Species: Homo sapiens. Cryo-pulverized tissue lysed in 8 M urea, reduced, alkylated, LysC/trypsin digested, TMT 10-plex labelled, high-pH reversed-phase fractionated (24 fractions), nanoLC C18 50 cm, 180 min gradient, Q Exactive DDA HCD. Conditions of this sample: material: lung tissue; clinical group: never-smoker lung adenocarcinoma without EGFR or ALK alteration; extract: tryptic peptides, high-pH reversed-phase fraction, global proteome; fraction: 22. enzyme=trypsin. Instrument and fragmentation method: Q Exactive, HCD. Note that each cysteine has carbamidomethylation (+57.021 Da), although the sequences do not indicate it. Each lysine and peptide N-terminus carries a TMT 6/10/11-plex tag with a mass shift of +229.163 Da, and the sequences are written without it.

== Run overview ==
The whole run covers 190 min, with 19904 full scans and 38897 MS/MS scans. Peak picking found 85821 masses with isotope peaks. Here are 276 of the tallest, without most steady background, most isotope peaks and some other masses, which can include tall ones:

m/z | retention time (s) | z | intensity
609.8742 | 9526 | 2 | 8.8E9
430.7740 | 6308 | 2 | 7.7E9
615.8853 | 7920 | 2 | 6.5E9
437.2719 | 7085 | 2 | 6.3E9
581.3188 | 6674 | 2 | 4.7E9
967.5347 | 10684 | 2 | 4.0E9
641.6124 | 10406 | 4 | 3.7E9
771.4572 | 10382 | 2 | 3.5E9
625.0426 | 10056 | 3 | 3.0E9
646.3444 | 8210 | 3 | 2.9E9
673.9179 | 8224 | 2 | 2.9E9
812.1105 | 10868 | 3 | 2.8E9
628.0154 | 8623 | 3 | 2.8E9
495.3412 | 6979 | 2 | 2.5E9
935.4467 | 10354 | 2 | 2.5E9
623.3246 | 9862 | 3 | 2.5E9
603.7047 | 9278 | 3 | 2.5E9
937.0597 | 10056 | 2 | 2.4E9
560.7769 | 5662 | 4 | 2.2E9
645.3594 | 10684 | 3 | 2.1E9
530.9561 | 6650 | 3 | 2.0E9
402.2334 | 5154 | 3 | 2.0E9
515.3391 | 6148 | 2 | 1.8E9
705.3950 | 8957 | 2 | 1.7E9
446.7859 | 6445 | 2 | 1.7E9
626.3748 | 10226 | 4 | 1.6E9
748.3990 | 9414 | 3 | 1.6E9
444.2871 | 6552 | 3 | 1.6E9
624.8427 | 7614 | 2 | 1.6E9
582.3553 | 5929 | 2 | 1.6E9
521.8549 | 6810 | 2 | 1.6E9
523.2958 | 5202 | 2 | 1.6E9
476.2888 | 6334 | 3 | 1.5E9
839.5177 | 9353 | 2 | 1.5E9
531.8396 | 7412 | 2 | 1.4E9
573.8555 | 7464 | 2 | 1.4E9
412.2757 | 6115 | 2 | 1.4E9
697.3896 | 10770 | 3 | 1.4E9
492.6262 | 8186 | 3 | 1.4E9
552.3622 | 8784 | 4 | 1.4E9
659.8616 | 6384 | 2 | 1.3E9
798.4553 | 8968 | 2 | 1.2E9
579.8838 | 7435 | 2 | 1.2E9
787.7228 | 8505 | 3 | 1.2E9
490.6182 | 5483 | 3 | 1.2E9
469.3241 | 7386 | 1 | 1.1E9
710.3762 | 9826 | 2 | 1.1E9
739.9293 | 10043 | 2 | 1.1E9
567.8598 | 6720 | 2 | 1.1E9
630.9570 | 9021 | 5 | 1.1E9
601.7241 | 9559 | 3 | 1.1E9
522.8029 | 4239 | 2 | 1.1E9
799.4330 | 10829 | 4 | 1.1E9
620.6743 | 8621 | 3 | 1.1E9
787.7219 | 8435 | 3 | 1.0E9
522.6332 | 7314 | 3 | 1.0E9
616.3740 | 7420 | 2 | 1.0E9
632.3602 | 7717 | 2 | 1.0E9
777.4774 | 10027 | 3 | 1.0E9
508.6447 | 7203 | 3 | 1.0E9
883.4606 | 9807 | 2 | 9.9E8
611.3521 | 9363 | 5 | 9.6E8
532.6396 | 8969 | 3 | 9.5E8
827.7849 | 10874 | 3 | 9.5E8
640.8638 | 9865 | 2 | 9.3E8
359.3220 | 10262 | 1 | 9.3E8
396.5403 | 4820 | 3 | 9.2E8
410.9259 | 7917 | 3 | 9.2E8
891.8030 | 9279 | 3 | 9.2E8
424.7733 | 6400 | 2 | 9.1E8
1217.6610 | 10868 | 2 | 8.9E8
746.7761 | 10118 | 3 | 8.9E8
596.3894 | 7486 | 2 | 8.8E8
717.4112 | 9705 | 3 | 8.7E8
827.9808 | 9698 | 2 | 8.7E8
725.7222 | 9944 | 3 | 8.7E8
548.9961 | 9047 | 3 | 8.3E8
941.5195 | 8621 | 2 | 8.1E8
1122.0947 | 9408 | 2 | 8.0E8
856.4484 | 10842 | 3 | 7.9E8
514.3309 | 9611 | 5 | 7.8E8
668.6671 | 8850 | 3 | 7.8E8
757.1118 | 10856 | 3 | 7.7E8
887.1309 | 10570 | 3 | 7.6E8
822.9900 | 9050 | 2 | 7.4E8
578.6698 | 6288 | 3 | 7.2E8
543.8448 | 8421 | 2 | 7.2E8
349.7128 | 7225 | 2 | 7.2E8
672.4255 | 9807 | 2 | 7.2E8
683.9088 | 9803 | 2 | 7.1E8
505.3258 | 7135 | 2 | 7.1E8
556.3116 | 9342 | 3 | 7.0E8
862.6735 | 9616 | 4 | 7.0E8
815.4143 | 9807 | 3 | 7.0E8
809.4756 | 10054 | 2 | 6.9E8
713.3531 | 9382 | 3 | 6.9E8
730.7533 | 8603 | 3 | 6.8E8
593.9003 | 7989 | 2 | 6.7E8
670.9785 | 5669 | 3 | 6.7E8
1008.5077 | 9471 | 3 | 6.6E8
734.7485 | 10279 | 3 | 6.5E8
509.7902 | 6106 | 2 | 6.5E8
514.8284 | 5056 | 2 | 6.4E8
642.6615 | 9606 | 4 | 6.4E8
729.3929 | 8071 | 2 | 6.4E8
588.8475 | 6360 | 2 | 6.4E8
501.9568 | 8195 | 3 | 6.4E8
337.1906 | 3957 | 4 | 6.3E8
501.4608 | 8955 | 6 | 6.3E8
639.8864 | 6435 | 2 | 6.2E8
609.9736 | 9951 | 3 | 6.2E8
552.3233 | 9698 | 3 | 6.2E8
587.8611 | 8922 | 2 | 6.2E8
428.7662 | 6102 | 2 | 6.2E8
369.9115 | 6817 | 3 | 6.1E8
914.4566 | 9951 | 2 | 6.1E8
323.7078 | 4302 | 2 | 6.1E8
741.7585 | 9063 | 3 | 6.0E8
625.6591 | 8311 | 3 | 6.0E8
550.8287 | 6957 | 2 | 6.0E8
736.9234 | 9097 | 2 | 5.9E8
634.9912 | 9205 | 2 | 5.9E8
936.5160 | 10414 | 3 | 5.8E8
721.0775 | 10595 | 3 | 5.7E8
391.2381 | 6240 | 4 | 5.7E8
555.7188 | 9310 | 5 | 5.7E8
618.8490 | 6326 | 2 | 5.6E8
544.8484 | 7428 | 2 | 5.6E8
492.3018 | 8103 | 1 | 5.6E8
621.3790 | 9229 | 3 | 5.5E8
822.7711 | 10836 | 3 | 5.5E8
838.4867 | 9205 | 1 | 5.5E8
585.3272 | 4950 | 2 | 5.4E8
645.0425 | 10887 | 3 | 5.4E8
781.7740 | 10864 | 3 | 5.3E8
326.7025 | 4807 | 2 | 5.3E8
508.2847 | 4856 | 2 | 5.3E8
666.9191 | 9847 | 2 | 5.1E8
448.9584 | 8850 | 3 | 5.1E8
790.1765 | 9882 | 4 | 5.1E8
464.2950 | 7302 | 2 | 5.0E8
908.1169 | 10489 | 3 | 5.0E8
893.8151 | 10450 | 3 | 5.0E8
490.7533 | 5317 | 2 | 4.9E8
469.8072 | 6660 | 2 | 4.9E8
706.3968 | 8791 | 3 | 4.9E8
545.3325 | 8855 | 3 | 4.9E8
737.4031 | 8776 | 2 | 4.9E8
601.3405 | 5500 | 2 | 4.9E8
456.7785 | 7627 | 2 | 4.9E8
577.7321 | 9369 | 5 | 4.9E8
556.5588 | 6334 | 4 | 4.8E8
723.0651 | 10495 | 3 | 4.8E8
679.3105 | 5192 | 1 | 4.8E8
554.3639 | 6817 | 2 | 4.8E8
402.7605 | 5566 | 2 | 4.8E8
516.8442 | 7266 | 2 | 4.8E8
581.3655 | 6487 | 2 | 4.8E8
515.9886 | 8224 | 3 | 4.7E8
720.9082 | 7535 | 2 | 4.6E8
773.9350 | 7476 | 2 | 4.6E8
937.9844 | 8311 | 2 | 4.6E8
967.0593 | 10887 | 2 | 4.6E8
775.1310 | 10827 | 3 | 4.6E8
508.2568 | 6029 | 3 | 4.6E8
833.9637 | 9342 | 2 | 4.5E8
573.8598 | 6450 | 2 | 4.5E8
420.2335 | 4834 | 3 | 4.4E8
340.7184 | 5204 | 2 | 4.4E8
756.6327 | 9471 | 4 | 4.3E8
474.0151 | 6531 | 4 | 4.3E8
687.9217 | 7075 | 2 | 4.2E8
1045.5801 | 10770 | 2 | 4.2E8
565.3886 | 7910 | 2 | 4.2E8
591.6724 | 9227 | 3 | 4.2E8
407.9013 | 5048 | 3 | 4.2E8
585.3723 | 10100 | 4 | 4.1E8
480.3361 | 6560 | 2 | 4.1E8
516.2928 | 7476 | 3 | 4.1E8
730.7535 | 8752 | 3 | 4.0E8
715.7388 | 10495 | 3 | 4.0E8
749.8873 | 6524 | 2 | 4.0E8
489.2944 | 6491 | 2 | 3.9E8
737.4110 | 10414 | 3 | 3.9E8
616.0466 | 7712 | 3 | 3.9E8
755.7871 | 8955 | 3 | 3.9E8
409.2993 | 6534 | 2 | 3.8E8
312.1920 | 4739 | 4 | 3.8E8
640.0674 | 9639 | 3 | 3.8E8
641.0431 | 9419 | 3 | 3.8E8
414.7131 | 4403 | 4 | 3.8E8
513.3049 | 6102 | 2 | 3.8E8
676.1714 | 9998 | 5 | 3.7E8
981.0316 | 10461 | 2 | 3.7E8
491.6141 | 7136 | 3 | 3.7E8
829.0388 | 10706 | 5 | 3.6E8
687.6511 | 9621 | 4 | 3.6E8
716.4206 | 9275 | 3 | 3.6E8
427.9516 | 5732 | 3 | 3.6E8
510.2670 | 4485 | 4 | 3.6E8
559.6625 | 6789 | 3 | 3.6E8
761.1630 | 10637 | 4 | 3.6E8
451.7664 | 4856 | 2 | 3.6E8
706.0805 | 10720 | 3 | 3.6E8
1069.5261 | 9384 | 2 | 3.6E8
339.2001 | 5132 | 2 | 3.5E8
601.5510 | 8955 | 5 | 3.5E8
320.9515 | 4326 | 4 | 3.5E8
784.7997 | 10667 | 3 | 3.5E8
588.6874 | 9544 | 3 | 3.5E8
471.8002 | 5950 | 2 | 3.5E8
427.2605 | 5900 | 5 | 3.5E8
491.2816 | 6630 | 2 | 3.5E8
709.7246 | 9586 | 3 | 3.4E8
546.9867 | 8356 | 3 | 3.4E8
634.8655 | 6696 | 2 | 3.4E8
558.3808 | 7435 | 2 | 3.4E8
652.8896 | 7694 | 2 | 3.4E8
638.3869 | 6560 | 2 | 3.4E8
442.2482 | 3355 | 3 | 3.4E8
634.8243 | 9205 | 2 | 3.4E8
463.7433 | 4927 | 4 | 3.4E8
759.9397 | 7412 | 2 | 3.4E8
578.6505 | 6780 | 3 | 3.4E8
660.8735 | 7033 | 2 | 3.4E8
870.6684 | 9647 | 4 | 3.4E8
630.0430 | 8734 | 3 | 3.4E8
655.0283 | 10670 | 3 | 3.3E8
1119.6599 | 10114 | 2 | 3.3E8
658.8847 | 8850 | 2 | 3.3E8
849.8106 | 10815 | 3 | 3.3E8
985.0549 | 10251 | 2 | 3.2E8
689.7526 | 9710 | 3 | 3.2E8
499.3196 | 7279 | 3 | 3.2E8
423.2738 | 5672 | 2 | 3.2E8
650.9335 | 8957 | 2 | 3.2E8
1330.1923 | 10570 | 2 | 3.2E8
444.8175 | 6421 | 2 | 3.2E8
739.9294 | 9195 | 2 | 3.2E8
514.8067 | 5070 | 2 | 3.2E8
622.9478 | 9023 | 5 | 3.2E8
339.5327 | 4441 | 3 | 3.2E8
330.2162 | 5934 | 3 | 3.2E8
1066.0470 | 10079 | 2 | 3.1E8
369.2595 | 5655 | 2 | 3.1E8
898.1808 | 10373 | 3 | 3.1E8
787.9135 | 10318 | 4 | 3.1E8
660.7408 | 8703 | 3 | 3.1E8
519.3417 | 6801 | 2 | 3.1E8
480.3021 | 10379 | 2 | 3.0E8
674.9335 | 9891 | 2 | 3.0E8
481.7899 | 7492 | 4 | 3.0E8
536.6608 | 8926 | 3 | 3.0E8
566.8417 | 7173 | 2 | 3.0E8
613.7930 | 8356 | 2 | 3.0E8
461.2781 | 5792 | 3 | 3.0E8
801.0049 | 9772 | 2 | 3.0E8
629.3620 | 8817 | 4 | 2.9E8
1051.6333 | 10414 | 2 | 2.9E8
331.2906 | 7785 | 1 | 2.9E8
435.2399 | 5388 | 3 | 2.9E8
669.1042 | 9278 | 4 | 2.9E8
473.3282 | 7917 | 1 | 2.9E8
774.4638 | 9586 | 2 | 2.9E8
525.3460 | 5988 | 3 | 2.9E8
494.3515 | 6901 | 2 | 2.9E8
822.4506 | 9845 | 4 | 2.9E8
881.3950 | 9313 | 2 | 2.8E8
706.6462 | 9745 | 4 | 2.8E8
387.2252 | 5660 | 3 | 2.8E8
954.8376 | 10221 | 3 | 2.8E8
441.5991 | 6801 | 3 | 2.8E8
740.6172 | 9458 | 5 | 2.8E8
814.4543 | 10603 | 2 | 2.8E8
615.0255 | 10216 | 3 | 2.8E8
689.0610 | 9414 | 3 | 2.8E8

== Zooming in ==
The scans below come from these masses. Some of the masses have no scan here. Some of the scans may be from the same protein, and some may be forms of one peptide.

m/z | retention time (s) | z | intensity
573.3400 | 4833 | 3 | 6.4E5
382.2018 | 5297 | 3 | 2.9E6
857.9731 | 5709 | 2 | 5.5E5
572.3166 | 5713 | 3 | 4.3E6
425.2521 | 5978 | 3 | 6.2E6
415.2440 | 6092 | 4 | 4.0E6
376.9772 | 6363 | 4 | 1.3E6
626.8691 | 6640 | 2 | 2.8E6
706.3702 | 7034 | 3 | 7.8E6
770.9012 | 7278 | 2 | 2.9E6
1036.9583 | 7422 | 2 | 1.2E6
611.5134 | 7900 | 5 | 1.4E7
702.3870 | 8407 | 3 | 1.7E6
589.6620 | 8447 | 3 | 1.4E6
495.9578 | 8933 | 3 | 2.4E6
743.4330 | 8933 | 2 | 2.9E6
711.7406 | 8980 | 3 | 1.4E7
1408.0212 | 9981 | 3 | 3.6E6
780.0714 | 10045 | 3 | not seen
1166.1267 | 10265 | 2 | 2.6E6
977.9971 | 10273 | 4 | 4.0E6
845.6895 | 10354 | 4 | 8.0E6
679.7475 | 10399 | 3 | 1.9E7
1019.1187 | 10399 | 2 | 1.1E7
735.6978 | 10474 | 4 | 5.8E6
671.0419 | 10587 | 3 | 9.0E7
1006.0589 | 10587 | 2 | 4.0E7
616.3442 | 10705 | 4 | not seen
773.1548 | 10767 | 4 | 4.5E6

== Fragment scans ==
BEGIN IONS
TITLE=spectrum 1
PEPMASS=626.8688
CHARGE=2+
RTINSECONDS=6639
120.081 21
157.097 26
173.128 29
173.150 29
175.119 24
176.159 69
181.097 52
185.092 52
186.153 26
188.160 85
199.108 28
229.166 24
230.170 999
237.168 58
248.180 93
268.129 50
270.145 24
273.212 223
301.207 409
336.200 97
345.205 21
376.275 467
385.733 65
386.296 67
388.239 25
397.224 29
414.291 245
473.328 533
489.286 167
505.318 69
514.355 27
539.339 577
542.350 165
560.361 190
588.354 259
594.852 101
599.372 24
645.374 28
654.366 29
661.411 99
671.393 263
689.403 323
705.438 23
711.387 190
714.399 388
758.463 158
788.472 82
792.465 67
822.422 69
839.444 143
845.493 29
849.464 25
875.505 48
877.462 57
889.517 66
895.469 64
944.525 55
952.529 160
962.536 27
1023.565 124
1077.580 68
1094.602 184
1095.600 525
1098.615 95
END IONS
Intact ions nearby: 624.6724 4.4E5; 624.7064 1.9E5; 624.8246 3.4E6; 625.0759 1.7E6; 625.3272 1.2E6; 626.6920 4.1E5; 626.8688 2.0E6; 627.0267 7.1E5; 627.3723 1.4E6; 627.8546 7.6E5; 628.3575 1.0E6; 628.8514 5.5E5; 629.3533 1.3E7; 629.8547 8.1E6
Proposed sequence: ALQGDYK
Confidence: near certain
Alternative assignments: none
Explained peaks:
whole tag: 230.17
a(1): 273.21
b(1): 301.21
y(1): 376.28
a(2): 386.30
b(2): 414.29
a(3): 514.36
y(2): 539.34
b(3): 542.35
b(4): 599.37
y(3): 654.37
y(4): 711.39
b(5): 714.40
y(5)-NH3: 822.42
y(5): 839.44
a(6): 849.46
b(6): 877.46
y(6): 952.53

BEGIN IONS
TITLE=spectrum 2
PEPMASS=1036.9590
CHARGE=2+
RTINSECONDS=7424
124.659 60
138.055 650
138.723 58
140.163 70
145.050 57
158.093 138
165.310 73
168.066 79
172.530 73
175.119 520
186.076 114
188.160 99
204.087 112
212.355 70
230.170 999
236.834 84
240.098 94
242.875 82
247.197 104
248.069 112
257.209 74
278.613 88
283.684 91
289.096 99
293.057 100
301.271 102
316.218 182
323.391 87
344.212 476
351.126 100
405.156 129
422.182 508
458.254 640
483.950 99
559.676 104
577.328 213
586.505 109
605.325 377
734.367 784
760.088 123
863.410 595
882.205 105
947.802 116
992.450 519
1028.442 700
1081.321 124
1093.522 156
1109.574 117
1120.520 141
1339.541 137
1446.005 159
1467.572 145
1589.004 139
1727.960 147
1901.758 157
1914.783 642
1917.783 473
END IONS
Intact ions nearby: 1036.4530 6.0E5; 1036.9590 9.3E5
Proposed sequence: NNFEEEQQCLESCR isolated at M+1
Confidence: near certain
Alternative assignments: none
Explained peaks:
y(1)-NH3: 158.09
y(1): 175.12
whole tag: 230.17
internal SC: 248.07
internal QC: 289.10
a(1): 316.22
b(1): 344.21
y(3)-NH3: 405.16
y(3): 422.18
b(2): 458.25
a(3): 577.33
b(3): 605.33
b(4): 734.37
b(5): 863.41
b(6): 992.45
b(7): 1120.52
y(11): 1467.57

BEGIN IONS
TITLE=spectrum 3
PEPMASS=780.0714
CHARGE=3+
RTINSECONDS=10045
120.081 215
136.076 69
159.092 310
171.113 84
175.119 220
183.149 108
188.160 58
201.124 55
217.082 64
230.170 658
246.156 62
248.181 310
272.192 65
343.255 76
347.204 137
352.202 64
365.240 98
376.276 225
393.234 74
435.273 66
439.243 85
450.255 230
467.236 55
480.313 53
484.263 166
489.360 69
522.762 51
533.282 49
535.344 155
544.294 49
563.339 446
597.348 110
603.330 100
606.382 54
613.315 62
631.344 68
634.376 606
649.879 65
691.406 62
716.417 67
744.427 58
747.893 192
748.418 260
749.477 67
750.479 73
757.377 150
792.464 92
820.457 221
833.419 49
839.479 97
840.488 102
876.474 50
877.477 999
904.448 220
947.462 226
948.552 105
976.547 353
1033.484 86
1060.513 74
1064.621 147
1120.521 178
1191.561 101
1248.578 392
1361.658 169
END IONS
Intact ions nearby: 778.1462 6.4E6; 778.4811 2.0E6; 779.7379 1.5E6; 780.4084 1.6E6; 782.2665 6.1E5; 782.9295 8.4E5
Proposed sequence: YGIAWGVLGASEFCLHTAR isolated at M+1
Confidence: near certain
Alternative assignments: none
Explained peaks:
Imm-F: 120.08
Imm-Y: 136.08
Imm-W: 159.09
internal GI: 171.11
y(1): 175.12
internal SE: 217.08
whole tag: 230.17
y(2): 246.16
y(3): 347.20
a(1): 365.24
b(1): 393.23
b(2): 450.26
y(4)-NH3: 467.24
y(4): 484.26
a(3): 535.34
b(3): 563.34
y(5): 597.35
a(4): 606.38
b(4): 634.38
y(6): 757.38
a(5): 792.46
b(5): 820.46
b(6): 877.48
y(7): 904.45
a(7): 948.55
b(7): 976.55
y(8): 1033.48
y(9): 1120.52
y(10): 1191.56
y(11): 1248.58
y(12): 1361.66

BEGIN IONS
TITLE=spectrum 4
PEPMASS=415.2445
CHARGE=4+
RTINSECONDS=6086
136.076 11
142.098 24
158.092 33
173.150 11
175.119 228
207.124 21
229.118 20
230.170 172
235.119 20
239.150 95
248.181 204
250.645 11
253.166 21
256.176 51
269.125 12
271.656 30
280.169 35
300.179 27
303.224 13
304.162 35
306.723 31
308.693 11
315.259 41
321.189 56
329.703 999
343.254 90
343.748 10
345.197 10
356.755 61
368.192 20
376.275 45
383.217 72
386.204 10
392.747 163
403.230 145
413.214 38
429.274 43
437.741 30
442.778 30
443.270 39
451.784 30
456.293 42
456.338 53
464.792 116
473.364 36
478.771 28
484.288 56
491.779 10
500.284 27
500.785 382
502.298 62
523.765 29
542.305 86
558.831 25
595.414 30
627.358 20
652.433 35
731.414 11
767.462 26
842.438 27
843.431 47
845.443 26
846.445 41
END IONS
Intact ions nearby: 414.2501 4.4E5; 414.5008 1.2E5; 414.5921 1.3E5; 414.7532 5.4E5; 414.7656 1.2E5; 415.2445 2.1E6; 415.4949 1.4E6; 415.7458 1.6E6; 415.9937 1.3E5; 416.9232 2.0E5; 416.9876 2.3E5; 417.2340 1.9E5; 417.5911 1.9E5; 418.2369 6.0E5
Proposed sequence: LLRGDTDVRVER
Confidence: near certain
Alternative assignments: none
Explained peaks:
y(1)-NH3: 158.09
y(1): 175.12
internal VE: 229.12
whole tag: 230.17
internal VR: 256.18
y(4)-NH3^2+: 271.66
y(4)^2+: 280.17
y(2): 304.16
b(3)^2+: 306.72
a(1): 315.26
y(5)-NH3^2+: 321.19
y(5)^2+: 329.70
b(1): 343.25
y(3)-NH3: 386.20
b(5)^2+: 392.75
y(3): 403.23
y(7)^2+: 437.74
b(6)^2+: 443.27
b(2): 456.34
internal VRVE: 484.29
b(7)-H2O^2+: 491.78
b(7)^2+: 500.79
y(9)^2+: 523.77
y(4)-NH3: 542.31
b(3)-NH3: 595.41
b(4)-NH3: 652.43
b(5)-NH3: 767.46

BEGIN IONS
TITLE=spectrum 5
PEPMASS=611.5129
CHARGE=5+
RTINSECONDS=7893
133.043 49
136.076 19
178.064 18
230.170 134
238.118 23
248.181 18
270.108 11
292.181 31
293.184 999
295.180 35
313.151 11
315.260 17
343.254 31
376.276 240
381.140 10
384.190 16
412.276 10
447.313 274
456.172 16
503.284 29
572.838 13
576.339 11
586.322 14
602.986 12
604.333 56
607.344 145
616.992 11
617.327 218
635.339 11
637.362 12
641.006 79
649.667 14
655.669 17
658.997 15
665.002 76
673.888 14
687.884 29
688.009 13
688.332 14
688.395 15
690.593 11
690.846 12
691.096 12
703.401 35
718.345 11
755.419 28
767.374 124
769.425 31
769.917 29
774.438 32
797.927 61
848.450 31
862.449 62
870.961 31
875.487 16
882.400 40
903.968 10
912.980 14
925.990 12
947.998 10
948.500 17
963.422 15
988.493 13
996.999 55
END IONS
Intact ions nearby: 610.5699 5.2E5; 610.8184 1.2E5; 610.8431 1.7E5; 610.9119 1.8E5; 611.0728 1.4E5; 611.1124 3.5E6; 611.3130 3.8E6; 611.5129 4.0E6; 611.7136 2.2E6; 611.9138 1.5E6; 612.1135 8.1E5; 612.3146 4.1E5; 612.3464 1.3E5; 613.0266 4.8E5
Proposed sequence: no reliable match

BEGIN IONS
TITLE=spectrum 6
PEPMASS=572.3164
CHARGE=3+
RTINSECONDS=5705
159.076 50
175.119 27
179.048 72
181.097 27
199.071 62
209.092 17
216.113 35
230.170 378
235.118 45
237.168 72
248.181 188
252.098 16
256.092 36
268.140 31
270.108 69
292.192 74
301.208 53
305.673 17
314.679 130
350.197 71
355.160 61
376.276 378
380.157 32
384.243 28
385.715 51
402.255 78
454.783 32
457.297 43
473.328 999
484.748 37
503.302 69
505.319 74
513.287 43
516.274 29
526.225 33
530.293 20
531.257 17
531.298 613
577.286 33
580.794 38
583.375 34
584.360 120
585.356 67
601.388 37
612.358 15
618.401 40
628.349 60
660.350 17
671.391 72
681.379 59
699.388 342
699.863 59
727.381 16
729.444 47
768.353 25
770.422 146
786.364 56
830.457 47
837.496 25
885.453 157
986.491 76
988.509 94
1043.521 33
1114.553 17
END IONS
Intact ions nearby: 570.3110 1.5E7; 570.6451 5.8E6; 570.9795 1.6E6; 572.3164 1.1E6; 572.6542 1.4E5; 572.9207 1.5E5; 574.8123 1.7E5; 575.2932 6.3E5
Proposed sequence: ATEPAADTGAQPK
Confidence: near certain
Alternative assignments: none
Explained peaks:
internal TG: 159.08
whole tag: 230.17
y(2)^2+: 237.17
b(1): 301.21
internal PAAD: 355.16
y(1): 376.28
b(2)-H2O: 384.24
b(2): 402.26
y(2): 473.33
a(3): 503.30
b(3)-H2O: 513.29
b(3): 531.30
y(3)-H2O: 583.38
y(3)-NH3: 584.36
y(3): 601.39
b(4): 628.35
a(5): 671.39
b(5)-H2O: 681.38
b(5): 699.39
y(5): 729.44
b(6): 770.42
b(7): 885.45
b(8): 986.49
b(9): 1043.52
b(10): 1114.55

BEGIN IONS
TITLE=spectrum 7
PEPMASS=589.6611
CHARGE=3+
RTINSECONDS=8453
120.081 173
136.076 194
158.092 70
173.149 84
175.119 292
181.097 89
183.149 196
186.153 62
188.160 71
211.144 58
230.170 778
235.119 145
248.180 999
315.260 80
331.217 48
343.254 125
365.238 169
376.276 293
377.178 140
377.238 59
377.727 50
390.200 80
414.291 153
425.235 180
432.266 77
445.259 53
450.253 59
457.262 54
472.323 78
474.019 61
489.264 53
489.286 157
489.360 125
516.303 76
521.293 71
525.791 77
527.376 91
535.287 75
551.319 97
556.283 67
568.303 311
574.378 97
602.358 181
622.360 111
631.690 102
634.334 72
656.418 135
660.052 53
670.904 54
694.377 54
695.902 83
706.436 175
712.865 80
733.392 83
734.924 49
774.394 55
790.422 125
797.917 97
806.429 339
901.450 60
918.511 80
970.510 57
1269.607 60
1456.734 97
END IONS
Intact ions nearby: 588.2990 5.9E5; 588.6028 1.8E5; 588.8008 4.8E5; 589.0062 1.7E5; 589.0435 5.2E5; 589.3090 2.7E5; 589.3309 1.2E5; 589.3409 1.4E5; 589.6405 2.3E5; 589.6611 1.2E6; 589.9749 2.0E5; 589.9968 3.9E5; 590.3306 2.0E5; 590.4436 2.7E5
Proposed sequence: IALEFDKDRSD
Confidence: near certain
Alternative assignments: none
Explained peaks:
Imm-F: 120.08
whole tag: 230.17
a(1): 315.26
b(1): 343.25
y(3): 377.18
b(2): 414.29
y(5)^2+: 425.24
b(3): 527.38
y(7)^2+: 556.28
b(4): 656.42
b(8)^2+: 695.90
y(10)^2+: 712.87
b(6): 918.51

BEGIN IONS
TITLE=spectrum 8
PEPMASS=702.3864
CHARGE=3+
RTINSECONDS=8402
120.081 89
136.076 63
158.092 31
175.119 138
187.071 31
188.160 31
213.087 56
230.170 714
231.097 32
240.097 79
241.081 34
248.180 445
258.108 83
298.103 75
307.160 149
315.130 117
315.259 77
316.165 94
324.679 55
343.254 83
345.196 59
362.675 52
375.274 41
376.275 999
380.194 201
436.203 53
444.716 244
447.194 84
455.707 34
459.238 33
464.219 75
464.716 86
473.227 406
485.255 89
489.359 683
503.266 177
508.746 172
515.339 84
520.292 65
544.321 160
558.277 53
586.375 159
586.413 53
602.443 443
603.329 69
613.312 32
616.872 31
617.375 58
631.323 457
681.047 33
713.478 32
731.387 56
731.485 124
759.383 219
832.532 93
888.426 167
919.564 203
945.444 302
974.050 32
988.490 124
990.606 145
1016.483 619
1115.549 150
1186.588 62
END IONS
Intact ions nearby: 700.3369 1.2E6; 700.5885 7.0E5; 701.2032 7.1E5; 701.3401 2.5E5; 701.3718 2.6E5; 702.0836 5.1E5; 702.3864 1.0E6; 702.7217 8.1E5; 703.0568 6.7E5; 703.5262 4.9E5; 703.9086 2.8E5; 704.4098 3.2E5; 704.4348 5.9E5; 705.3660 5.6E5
Proposed sequence: DGTQQEGAVASTELLK
Confidence: near certain
Alternative assignments: none
Explained peaks:
internal EG: 187.07
internal TE-H2O: 213.09
whole tag: 230.17
internal TE: 231.10
internal QE-H2O: 240.10
internal QE: 258.11
internal QEG: 315.13
b(1): 345.20
y(1): 376.28
b(3)-H2O: 485.26
y(2): 489.36
b(3): 503.27
y(3): 602.44
a(4): 603.33
b(4)-H2O: 613.31
b(4): 631.32
y(4)-H2O: 713.48
a(5): 731.39
y(4): 731.49
b(5): 759.38
y(5): 832.53
b(6): 888.43
y(6): 919.56
b(7): 945.44
a(8): 988.49
y(7): 990.61
b(8): 1016.48
b(9): 1115.55
b(10): 1186.59

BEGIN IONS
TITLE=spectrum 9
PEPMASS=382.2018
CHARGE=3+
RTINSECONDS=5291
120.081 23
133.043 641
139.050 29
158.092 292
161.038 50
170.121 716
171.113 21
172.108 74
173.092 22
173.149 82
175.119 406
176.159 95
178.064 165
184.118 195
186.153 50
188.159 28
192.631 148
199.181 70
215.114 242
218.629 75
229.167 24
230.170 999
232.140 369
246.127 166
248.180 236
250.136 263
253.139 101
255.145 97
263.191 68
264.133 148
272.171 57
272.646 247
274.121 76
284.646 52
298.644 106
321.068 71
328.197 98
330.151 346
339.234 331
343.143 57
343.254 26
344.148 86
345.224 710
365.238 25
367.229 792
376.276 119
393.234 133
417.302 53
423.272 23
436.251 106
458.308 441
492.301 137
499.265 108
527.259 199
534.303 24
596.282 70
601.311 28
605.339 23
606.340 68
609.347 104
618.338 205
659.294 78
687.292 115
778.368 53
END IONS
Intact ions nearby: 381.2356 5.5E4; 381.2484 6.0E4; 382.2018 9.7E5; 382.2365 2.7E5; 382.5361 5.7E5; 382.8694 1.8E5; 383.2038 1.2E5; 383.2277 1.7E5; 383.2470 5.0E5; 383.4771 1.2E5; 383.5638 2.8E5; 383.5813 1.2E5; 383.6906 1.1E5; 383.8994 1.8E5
Proposed sequence: HCCLLGR
Confidence: near certain
Alternative assignments: none
Explained peaks:
Imm-C(cam): 133.04
y(1)-NH3: 158.09
internal LG: 171.11
y(1): 175.12
b(1)^2+: 184.12
y(2)-NH3: 215.11
whole tag: 230.17
y(2): 232.14
internal CL-CO: 246.13
b(2)^2+: 264.13
internal CL: 274.12
internal CC: 321.07
y(3)-NH3: 328.20
a(1): 339.23
b(3)^2+: 344.15
y(3): 345.22
b(1): 367.23
y(4): 458.31
a(2): 499.27
b(2): 527.26
y(5)-NH3: 601.31
y(5): 618.34
a(3): 659.29
b(3): 687.29
y(6): 778.37

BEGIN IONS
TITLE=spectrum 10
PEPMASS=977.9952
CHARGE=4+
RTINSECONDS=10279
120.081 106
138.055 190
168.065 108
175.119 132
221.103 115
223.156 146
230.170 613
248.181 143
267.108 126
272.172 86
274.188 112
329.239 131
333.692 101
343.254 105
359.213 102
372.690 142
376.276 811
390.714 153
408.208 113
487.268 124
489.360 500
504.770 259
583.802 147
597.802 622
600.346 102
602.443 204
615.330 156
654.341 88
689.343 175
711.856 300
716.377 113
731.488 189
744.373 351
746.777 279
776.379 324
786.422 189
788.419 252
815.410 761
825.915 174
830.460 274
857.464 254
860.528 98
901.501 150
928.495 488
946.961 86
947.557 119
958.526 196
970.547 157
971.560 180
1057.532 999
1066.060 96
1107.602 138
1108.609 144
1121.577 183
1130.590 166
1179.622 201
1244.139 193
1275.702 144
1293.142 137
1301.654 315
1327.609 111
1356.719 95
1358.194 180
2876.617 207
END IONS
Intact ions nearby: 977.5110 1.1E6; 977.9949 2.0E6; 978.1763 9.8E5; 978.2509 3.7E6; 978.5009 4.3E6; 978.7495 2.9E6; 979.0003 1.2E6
Proposed sequence: no reliable match

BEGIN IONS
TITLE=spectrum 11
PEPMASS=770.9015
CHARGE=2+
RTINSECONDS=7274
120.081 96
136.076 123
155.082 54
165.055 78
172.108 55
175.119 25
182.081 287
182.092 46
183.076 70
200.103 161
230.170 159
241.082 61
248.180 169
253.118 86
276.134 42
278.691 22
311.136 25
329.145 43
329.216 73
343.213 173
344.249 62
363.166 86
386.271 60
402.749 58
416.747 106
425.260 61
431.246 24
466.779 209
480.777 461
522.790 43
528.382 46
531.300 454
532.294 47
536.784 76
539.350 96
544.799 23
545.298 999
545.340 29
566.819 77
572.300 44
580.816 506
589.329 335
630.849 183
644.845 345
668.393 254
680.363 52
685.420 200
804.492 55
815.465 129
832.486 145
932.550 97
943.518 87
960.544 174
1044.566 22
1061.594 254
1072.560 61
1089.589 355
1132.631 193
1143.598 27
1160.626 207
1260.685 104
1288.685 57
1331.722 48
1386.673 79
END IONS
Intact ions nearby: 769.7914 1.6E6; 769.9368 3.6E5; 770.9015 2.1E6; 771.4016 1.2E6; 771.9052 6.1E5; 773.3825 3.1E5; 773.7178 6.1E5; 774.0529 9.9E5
Proposed sequence: RAVEFQEAQAY
Confidence: near certain
Alternative assignments: none
Explained peaks:
Imm-F: 120.08
Imm-Y: 136.08
internal AQ-CO: 172.11
y(1): 182.08
internal AQ: 200.10
whole tag: 230.17
y(2): 253.12
internal FQ: 276.13
internal QEA-H2O: 311.14
internal QEA: 329.15
y(3)-H2O: 363.17
b(1): 386.27
b(5)^2+: 416.75
b(6)^2+: 480.78
a(3): 528.38
b(7)-NH3^2+: 536.78
b(3)-NH3: 539.35
b(7)^2+: 545.30
b(8)-NH3^2+: 572.30
b(8)^2+: 580.82
b(9)^2+: 644.85
b(4)-NH3: 668.39
b(10)^2+: 680.36
b(4): 685.42
a(5): 804.49
b(5)-NH3: 815.47
b(5): 832.49
a(6): 932.55
b(6)-NH3: 943.52
b(6): 960.54
a(7): 1061.59
b(7)-NH3: 1072.56
b(7): 1089.59
a(8): 1132.63
b(8)-NH3: 1143.60
b(8): 1160.63
a(9): 1260.69
b(9): 1288.69

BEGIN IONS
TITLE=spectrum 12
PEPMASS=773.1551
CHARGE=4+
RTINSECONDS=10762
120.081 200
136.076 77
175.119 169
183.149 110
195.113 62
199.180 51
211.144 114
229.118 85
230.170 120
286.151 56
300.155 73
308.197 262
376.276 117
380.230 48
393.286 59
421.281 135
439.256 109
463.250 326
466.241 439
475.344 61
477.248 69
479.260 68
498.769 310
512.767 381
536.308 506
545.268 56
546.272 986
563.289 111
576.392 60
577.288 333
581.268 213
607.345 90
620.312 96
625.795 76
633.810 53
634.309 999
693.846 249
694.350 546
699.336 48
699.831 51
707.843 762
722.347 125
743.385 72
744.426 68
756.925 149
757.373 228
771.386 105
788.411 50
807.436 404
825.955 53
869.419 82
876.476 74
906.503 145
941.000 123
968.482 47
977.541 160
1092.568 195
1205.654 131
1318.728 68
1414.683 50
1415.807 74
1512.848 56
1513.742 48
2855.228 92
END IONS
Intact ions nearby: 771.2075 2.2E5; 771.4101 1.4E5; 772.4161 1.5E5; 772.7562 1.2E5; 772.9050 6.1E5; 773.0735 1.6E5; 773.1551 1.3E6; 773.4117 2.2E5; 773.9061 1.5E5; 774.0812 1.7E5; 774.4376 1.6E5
Proposed sequence: SNDPQM(ox)VAENFVPPLLDAVLIDYQR
Confidence: very likely
Alternative assignments: none
Explained peaks:
Imm-F: 120.08
Imm-Y: 136.08
y(1): 175.12
whole tag: 230.17
y(2)-NH3: 286.15
internal VAE: 300.16
internal PPL: 308.20
internal PPLL: 421.28
internal PLLD: 439.26
y(3): 466.24
internal PPLLD: 536.31
b(3): 546.27
y(4): 581.27
internal PPLLDA: 607.35
y(5): 694.35
a(5): 743.39
y(13)^2+: 756.93
b(5): 771.39
y(6): 807.44
y(7): 906.50
y(8): 977.54
y(9): 1092.57
y(10): 1205.65
y(11): 1318.73
b(11)-CH4SO: 1414.68
y(13): 1512.85
b(12)-CH4SO: 1513.74

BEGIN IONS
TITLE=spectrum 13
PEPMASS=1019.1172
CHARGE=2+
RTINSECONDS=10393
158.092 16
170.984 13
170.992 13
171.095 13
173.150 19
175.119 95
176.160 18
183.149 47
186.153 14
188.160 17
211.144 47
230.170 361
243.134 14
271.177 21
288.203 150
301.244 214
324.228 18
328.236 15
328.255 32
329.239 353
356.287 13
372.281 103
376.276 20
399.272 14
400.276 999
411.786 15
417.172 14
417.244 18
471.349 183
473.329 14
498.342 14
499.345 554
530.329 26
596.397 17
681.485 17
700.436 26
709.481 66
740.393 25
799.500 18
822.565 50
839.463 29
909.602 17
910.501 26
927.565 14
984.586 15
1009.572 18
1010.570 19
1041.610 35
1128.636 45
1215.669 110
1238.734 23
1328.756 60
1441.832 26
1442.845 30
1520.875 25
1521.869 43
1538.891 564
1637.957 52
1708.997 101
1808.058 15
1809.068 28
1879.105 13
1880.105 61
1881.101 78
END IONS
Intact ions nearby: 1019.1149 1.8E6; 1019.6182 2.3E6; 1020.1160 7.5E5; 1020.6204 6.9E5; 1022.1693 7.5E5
Proposed sequence: VAVPLLSSGGQVAVLELR
Confidence: near certain
Alternative assignments: none
Explained peaks:
y(1)-NH3: 158.09
y(1): 175.12
internal PL-CO: 183.15
internal PL: 211.14
whole tag: 230.17
internal LE: 243.13
y(2)-NH3: 271.18
y(2): 288.20
a(1): 301.24
internal PLL: 324.23
b(1): 329.24
a(2): 372.28
b(2): 400.28
y(3): 417.24
a(3): 471.35
b(3): 499.35
y(4): 530.33
b(4): 596.40
a(5): 681.49
y(6): 700.44
b(5): 709.48
y(7): 799.50
b(6): 822.57
b(7): 909.60
y(8): 927.57
y(9): 984.59
y(10): 1041.61
y(11): 1128.64
y(12): 1215.67
b(11): 1238.73
y(13): 1328.76
y(14): 1441.83
y(14) isotope: 1442.85
y(15)-H2O: 1520.88
y(15)-NH3: 1521.87
y(15): 1538.89
y(16): 1637.96
y(17): 1709.00

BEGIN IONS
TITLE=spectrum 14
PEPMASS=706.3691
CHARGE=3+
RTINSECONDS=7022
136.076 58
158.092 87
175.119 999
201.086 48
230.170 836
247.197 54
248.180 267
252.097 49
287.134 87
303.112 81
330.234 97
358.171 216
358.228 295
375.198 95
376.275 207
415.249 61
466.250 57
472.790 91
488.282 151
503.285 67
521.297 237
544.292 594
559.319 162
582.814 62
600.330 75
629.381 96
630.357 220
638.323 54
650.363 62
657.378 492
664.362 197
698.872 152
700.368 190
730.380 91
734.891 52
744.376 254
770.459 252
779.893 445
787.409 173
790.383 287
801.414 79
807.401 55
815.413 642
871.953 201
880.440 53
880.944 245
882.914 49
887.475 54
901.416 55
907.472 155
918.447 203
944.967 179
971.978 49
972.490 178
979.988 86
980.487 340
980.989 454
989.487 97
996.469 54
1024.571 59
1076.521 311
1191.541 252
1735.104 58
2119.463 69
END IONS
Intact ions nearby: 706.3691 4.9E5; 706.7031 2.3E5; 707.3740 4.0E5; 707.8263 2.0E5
Proposed sequence: QGELIRDSAQCAAIAER
Confidence: near certain
Alternative assignments: none
Explained peaks:
y(1)-NH3: 158.09
y(1): 175.12
internal AE: 201.09
whole tag: 230.17
y(2)-NH3: 287.13
internal CAA: 303.11
a(1): 330.23
y(3)-NH3: 358.17
b(1): 358.23
y(3): 375.20
b(2): 415.25
y(4): 488.28
b(7)^2+: 521.30
b(3): 544.29
y(5): 559.32
b(9)^2+: 600.33
a(4): 629.38
y(6): 630.36
b(4): 657.38
b(10)^2+: 664.36
precursor-H2O^3+: 700.37
b(11)^2+: 744.38
b(5): 770.46
b(12)^2+: 779.89
y(14)^2+: 787.41
y(7): 790.38
b(13)^2+: 815.41
b(14)^2+: 871.95
y(16)^2+: 880.44
y(8)-NH3: 901.42
b(15)^2+: 907.47
y(8): 918.45
y(9): 989.49
b(7)-NH3: 1024.57
y(10): 1076.52
y(11): 1191.54

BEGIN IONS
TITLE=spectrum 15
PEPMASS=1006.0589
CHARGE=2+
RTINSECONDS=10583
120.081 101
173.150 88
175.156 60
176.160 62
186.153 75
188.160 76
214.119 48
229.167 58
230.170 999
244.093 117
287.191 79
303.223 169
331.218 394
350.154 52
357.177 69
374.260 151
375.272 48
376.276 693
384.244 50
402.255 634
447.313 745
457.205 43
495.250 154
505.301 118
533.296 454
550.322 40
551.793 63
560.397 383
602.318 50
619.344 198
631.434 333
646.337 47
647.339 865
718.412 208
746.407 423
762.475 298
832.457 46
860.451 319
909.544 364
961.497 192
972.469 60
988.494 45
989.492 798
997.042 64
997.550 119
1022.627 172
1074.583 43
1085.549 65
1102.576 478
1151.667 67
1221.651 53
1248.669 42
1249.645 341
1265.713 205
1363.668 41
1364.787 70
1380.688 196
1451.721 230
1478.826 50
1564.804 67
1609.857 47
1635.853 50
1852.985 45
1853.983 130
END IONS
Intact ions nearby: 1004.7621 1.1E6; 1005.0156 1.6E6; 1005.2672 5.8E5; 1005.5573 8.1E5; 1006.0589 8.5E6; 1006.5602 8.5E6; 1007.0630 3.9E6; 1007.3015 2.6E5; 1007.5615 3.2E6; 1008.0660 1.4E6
Proposed sequence: TAMNVNEIFMAIAK
Confidence: near certain
Alternative assignments: none
Explained peaks:
Imm-F: 120.08
internal NV: 214.12
whole tag: 230.17
internal NE: 244.09
a(1): 303.22
b(1): 331.22
internal FMA: 350.15
internal NEI: 357.18
a(2): 374.26
y(1): 376.28
b(2)-H2O: 384.24
b(2): 402.26
y(2): 447.31
internal NVNE: 457.21
a(3): 505.30
b(3): 533.30
y(3): 560.40
a(4): 619.34
y(4): 631.43
b(4): 647.34
a(5): 718.41
b(5): 746.41
y(5): 762.48
a(6): 832.46
b(6): 860.45
y(6): 909.54
a(7): 961.50
b(7)-NH3: 972.47
b(7): 989.49
precursor-NH3^2+: 997.55
y(7): 1022.63
a(8): 1074.58
b(8)-NH3: 1085.55
b(8): 1102.58
y(8): 1151.67
a(9): 1221.65
b(9): 1249.65
y(9): 1265.71
b(10)-NH3: 1363.67
y(10): 1364.79
b(10): 1380.69
b(11): 1451.72
y(11): 1478.83
b(12): 1564.80
y(12): 1609.86
b(13): 1635.85

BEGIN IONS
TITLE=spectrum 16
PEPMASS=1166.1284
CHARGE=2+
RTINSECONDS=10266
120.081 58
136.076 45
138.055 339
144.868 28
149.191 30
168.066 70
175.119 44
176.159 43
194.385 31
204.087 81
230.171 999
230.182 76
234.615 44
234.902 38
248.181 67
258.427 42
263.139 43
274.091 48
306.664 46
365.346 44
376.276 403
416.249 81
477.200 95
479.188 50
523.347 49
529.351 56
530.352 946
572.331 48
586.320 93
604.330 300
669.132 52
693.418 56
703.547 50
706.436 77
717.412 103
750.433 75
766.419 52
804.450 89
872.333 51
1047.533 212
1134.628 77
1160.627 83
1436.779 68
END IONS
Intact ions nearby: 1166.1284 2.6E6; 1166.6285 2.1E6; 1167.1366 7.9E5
Proposed sequence: WSTISENLFATTGYPGK isolated at M+1
Confidence: near certain
Alternative assignments: none
Explained peaks:
Imm-F: 120.08
Imm-Y: 136.08
whole tag: 230.17
y(1): 376.28
b(1): 416.25
y(3): 530.35
b(3)-H2O: 586.32
b(3): 604.33
y(4): 693.42
b(4): 717.41
y(5): 750.43
b(5): 804.45
b(7): 1047.53
b(8): 1160.63

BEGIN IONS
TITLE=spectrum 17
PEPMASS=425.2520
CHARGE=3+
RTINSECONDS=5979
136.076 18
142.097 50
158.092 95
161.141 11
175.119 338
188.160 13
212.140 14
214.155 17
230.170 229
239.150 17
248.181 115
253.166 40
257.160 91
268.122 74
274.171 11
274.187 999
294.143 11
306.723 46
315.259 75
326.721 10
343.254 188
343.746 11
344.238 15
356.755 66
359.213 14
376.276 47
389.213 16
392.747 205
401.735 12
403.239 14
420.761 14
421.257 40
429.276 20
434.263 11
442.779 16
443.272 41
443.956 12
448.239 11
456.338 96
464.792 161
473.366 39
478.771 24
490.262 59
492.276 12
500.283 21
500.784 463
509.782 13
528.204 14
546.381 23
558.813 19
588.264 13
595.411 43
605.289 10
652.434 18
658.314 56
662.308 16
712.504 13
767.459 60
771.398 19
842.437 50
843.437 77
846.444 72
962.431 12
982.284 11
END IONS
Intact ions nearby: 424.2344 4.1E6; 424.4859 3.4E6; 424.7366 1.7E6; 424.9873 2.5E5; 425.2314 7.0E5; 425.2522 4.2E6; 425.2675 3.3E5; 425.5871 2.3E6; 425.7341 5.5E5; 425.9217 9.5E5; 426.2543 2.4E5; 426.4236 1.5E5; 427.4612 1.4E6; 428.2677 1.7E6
Compared with scan 4, the neutral mass is about 384.21 Da lighter. The peaks in common include that scan's b(1), b(2), b(3)^2+, b(5)^2+, b(6)^2+, b(7)^2+ and y(1).
Proposed sequence: LLRGDTDVR
Confidence: near certain
Alternative assignments: none
Explained peaks:
y(1)-NH3: 158.09
y(1): 175.12
whole tag: 230.17
y(2)-NH3: 257.16
y(2): 274.19
y(5)-H2O^2+: 294.14
b(3)^2+: 306.72
a(1): 315.26
b(4)-NH3^2+: 326.72
b(1): 343.25
y(3): 389.21
b(5)^2+: 392.75
b(6)-H2O^2+: 434.26
b(6)^2+: 443.27
b(2): 456.34
y(4): 490.26
b(7)-NH3^2+: 492.28
b(7)^2+: 500.78
y(5)-NH3: 588.26
b(3)-NH3: 595.41
y(5): 605.29
b(4)-NH3: 652.43
y(6): 662.31
b(5)-NH3: 767.46

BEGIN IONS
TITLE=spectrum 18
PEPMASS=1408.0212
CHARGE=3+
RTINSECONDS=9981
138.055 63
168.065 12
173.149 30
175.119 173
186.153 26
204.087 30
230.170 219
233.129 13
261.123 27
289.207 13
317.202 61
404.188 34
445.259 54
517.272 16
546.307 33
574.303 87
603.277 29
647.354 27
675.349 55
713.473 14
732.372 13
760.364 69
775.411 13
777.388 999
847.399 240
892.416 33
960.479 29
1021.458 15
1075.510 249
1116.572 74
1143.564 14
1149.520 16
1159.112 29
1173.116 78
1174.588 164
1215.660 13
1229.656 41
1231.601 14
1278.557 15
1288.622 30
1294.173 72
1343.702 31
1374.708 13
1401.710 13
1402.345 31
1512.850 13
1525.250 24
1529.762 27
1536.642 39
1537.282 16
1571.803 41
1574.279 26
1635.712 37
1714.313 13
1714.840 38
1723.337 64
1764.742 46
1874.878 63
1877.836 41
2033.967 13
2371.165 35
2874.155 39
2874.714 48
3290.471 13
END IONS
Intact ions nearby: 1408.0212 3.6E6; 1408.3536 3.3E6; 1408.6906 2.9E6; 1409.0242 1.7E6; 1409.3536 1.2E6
Proposed sequence: SQETGDLDVGGLQETDKIIEVEEEQEDPYLNDR
Confidence: near certain
Alternative assignments: none
Explained peaks:
y(1): 175.12
whole tag: 230.17
internal PY-CO: 233.13
internal PY: 261.12
a(1): 289.21
b(1): 317.20
y(3): 404.19
b(2): 445.26
y(4): 517.27
a(3): 546.31
b(3): 574.30
internal PYLND: 603.28
a(4): 647.35
b(4): 675.35
internal KIIE: 713.47
b(5): 732.37
y(6)-NH3: 760.36
y(6): 777.39
b(6): 847.40
y(7): 892.42
b(7): 960.48
y(8): 1021.46
b(8): 1075.51
b(17)^2+: 1116.57
y(9): 1149.52
b(18)^2+: 1173.12
b(9): 1174.59
b(19)^2+: 1229.66
b(10): 1231.60
y(10): 1278.56
b(11): 1288.62
b(20)^2+: 1294.17
b(21)^2+: 1343.70
b(12): 1401.71
precursor-NH3^3+: 1402.35
b(13): 1529.76
y(12): 1536.64
b(24)^2+: 1537.28
y(25)^2+: 1574.28
y(13): 1635.71
b(27)-NH3^2+: 1714.84
b(27)^2+: 1723.34
y(14): 1764.74
b(16): 1874.88
y(15): 1877.84

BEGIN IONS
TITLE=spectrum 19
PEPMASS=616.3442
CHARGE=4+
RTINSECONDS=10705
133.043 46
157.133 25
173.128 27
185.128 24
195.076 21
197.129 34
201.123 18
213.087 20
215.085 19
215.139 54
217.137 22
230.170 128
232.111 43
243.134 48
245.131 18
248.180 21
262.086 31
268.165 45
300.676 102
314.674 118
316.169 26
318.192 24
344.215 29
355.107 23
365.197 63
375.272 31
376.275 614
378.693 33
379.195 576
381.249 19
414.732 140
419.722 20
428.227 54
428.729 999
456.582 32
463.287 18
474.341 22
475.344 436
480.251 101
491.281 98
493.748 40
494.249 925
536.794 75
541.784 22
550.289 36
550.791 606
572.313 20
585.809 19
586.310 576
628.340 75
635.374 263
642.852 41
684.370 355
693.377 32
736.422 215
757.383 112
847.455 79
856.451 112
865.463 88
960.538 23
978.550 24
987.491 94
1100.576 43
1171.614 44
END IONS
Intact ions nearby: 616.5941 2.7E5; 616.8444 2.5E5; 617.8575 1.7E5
Proposed sequence: NFHEVMLALTVLETCVK
Confidence: near certain
Alternative assignments: none
Explained peaks:
Imm-C(cam): 133.04
internal LA-CO: 157.13
internal TV-CO: 173.13
internal LA: 185.13
internal LT-H2O: 197.13
internal TV: 201.12
internal LT: 215.14
internal ML-CO: 217.14
whole tag: 230.17
internal LE: 243.13
internal ML: 245.13
internal TC: 262.09
b(3)^2+: 314.67
internal MLA: 316.17
y(3)^2+: 318.19
b(1): 344.22
y(1): 376.28
b(4)^2+: 379.20
b(5)-H2O^2+: 419.72
b(5)^2+: 428.73
a(2): 463.29
y(2): 475.34
b(2): 491.28
b(6)^2+: 494.25
b(7)-H2O^2+: 541.78
b(7)^2+: 550.79
b(8)^2+: 586.31
b(3): 628.34
y(3): 635.37
b(9)^2+: 642.85
b(10)-H2O^2+: 684.37
b(10)^2+: 693.38
y(4): 736.42
b(4): 757.38
y(5)-H2O: 847.46
b(5): 856.45
y(5): 865.46
y(6)-H2O: 960.54
y(6): 978.55
b(6): 987.49
b(7): 1100.58
b(8): 1171.61

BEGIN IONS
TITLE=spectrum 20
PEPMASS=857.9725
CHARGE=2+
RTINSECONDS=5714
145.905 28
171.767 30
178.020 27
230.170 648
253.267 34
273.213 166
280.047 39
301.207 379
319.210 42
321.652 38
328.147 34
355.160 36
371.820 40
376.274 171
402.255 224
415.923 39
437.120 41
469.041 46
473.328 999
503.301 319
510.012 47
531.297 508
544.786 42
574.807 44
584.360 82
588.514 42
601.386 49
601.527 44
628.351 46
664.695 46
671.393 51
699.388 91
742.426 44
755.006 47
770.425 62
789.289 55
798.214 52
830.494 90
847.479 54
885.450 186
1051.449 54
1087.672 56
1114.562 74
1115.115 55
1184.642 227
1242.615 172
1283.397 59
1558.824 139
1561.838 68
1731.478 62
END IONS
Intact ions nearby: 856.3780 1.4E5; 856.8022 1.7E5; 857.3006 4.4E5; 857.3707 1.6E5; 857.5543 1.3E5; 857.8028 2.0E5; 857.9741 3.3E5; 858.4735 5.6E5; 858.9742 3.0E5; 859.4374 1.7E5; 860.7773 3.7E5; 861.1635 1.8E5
Same neutral mass as scan 6, in a different charge state and at about the same time. Shared peaks include scan 6's b(4), b(5), b(6), b(7), b(10), y(1), y(2) and y(3).
Proposed sequence: ATEPAADTGAQPK
Confidence: near certain
Alternative assignments: none
Explained peaks:
whole tag: 230.17
a(1): 273.21
b(1): 301.21
internal TEP: 328.15
internal PAAD: 355.16
y(1): 376.27
b(2): 402.26
y(2): 473.33
a(3): 503.30
b(3): 531.30
y(3)-NH3: 584.36
y(3): 601.39
b(4): 628.35
a(5): 671.39
b(5): 699.39
a(6): 742.43
b(6): 770.43
y(6): 830.49
b(7): 885.45
b(10): 1114.56
y(10): 1184.64
b(11): 1242.62

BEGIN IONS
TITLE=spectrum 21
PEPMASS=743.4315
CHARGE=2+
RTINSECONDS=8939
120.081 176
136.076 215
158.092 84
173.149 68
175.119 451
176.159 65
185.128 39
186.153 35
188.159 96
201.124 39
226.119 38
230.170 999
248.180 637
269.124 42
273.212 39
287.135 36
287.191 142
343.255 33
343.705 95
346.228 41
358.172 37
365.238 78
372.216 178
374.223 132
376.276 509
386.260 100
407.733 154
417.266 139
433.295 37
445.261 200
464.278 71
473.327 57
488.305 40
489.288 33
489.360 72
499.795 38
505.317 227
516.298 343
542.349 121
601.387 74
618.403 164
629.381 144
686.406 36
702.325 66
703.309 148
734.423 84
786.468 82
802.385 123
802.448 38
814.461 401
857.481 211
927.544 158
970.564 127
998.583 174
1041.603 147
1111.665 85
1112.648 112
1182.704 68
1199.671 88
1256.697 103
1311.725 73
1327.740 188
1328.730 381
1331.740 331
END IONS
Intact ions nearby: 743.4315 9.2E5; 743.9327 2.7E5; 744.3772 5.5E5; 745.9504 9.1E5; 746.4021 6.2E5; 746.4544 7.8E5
Proposed sequence: GSAALGGALALAER
Confidence: near certain
Alternative assignments: none
Explained peaks:
y(1)-NH3: 158.09
y(1): 175.12
whole tag: 230.17
y(2)-NH3: 287.14
b(1): 287.19
a(2): 346.23
y(3)-NH3: 358.17
b(2): 374.22
a(3): 417.27
b(3): 445.26
a(4): 488.31
b(4): 516.30
a(5): 601.39
b(5): 629.38
b(6): 686.41
precursor-H2O^2+: 734.42
a(8): 786.47
b(8): 814.46
y(9): 857.48
b(9): 927.54
y(10): 970.56
b(10): 998.58
y(11): 1041.60
b(11): 1111.67
y(12): 1112.65
b(12): 1182.70
y(13): 1199.67

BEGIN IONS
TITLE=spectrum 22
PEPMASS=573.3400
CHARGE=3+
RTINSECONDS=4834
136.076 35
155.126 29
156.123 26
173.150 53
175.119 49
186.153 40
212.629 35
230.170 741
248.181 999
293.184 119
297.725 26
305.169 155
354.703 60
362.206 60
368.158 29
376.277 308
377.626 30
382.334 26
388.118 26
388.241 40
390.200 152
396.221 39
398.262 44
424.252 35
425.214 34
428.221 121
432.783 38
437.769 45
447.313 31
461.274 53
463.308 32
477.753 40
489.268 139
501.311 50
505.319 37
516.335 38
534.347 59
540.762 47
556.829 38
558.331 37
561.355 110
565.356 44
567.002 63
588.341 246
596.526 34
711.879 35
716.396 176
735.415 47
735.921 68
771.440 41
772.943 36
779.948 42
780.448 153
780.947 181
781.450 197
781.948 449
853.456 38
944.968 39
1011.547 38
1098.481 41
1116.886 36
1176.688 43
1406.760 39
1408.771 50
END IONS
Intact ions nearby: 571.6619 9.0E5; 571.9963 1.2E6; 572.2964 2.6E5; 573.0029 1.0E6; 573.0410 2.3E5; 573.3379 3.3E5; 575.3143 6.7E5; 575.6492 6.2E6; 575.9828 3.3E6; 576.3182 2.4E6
Proposed sequence: unassigned

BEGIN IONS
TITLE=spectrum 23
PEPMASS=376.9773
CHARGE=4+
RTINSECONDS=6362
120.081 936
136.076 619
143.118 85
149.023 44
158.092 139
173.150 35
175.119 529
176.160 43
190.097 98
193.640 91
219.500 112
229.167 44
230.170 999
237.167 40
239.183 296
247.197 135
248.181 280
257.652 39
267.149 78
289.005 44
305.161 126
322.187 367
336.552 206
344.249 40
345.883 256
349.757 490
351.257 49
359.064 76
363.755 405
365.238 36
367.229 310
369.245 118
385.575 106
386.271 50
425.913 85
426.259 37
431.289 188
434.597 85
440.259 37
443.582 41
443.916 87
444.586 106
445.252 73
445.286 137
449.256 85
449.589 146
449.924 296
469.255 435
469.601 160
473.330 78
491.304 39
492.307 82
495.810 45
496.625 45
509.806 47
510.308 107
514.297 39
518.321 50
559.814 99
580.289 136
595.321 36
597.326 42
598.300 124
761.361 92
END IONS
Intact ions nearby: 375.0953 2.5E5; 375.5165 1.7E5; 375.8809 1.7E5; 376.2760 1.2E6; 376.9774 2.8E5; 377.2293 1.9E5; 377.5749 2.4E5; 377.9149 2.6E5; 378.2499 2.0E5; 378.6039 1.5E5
Proposed sequence: RKYEFFR isolated at M+1
Confidence: near certain
Alternative assignments: none
Explained peaks:
Imm-F: 120.08
Imm-Y: 136.08
y(1)-NH3: 158.09
y(1): 175.12
b(1)^2+: 193.64
whole tag: 230.17
y(2)-NH3: 305.16
y(2): 322.19
b(4)^3+: 345.88
b(2)-NH3^2+: 363.76
b(1): 386.27
b(3)-NH3^2+: 445.29
y(3): 469.26
b(4)-NH3^2+: 509.81
b(4)-NH3^2+ isotope: 510.31
b(4)^2+: 518.32
y(6)^2+: 559.81
y(4)-H2O: 580.29
y(4): 598.30
y(5): 761.36

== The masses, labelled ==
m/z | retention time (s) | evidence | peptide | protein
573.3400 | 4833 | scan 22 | unknown | -
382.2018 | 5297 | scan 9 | HCCLLGR | FBLN1
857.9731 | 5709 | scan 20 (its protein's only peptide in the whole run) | ATEPAADTGAQPK | ZC3H4 (rests on one peptide)
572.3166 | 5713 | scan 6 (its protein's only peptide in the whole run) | ATEPAADTGAQPK | ZC3H4 (rests on one peptide)
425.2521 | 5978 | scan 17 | LLRGDTDVR | SPINT1
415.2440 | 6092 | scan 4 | LLRGDTDVRVER | SPINT1
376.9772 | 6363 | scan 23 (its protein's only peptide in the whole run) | RKYEFFR isolated at M+1 | NEDD4 (or a close relative) (rests on one peptide)
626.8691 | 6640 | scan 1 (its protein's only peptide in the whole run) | ALQGDYK | TMCO3 (rests on one peptide)
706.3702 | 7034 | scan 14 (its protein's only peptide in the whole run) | QGELIRDSAQCAAIAER | NUDCD1 (rests on one peptide)
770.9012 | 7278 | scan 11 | RAVEFQEAQAY | RAB5C
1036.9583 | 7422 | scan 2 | NNFEEEQQCLESCR isolated at M+1 | SPINT1
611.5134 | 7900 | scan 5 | unknown | -
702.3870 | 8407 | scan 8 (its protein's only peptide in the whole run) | DGTQQEGAVASTELLK | KIRREL1 (rests on one peptide)
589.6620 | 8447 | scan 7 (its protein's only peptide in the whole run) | IALEFDKDRSD | LACTB (rests on one peptide)
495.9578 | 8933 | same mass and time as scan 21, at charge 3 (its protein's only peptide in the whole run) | GSAALGGALALAER | MZT2B (rests on one peptide)
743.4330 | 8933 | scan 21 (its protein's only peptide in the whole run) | GSAALGGALALAER | MZT2B (rests on one peptide)
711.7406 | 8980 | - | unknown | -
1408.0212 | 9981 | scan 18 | SQETGDLDVGGLQETDKIIEVEEEQEDPYLNDR | FBLN1
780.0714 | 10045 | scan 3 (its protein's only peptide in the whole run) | YGIAWGVLGASEFCLHTAR isolated at M+1 | GCDH (rests on one peptide)
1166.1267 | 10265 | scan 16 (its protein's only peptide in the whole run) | WSTISENLFATTGYPGK isolated at M+1 | NUP37 (rests on one peptide)
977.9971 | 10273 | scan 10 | unknown | -
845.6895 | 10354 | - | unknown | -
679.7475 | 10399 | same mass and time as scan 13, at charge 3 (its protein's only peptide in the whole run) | VAVPLLSSGGQVAVLELR | CORO7 (rests on one peptide)
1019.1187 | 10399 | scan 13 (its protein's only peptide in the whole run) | VAVPLLSSGGQVAVLELR | CORO7 (rests on one peptide)
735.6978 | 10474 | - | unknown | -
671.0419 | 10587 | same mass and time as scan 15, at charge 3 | TAMNVNEIFMAIAK | RAB5C
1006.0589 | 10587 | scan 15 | TAMNVNEIFMAIAK | RAB5C
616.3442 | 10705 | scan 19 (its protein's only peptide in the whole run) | NFHEVMLALTVLETCVK | TOM1 (rests on one peptide)
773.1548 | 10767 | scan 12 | SNDPQM(ox)VAENFVPPLLDAVLIDYQR | XPO1

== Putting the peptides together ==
- Scans 2, 4 and 17: 3 peptides of Kunitz-type protease inhibitor 1 (SPINT1, O43278). These scans cover residues 191-202 and 429-442 of its 529 residues.
- Scans 9 and 18: 2 peptides of Fibulin-1 (FBLN1, P23142). These scans cover residues 111-117 and 147-179 of its 703 residues.
- Scans 11 and 15: 2 peptides of Ras-related protein Rab-5C (RAB5C, P51148). These scans cover residues 142-152 and 167-180 of its 216 residues.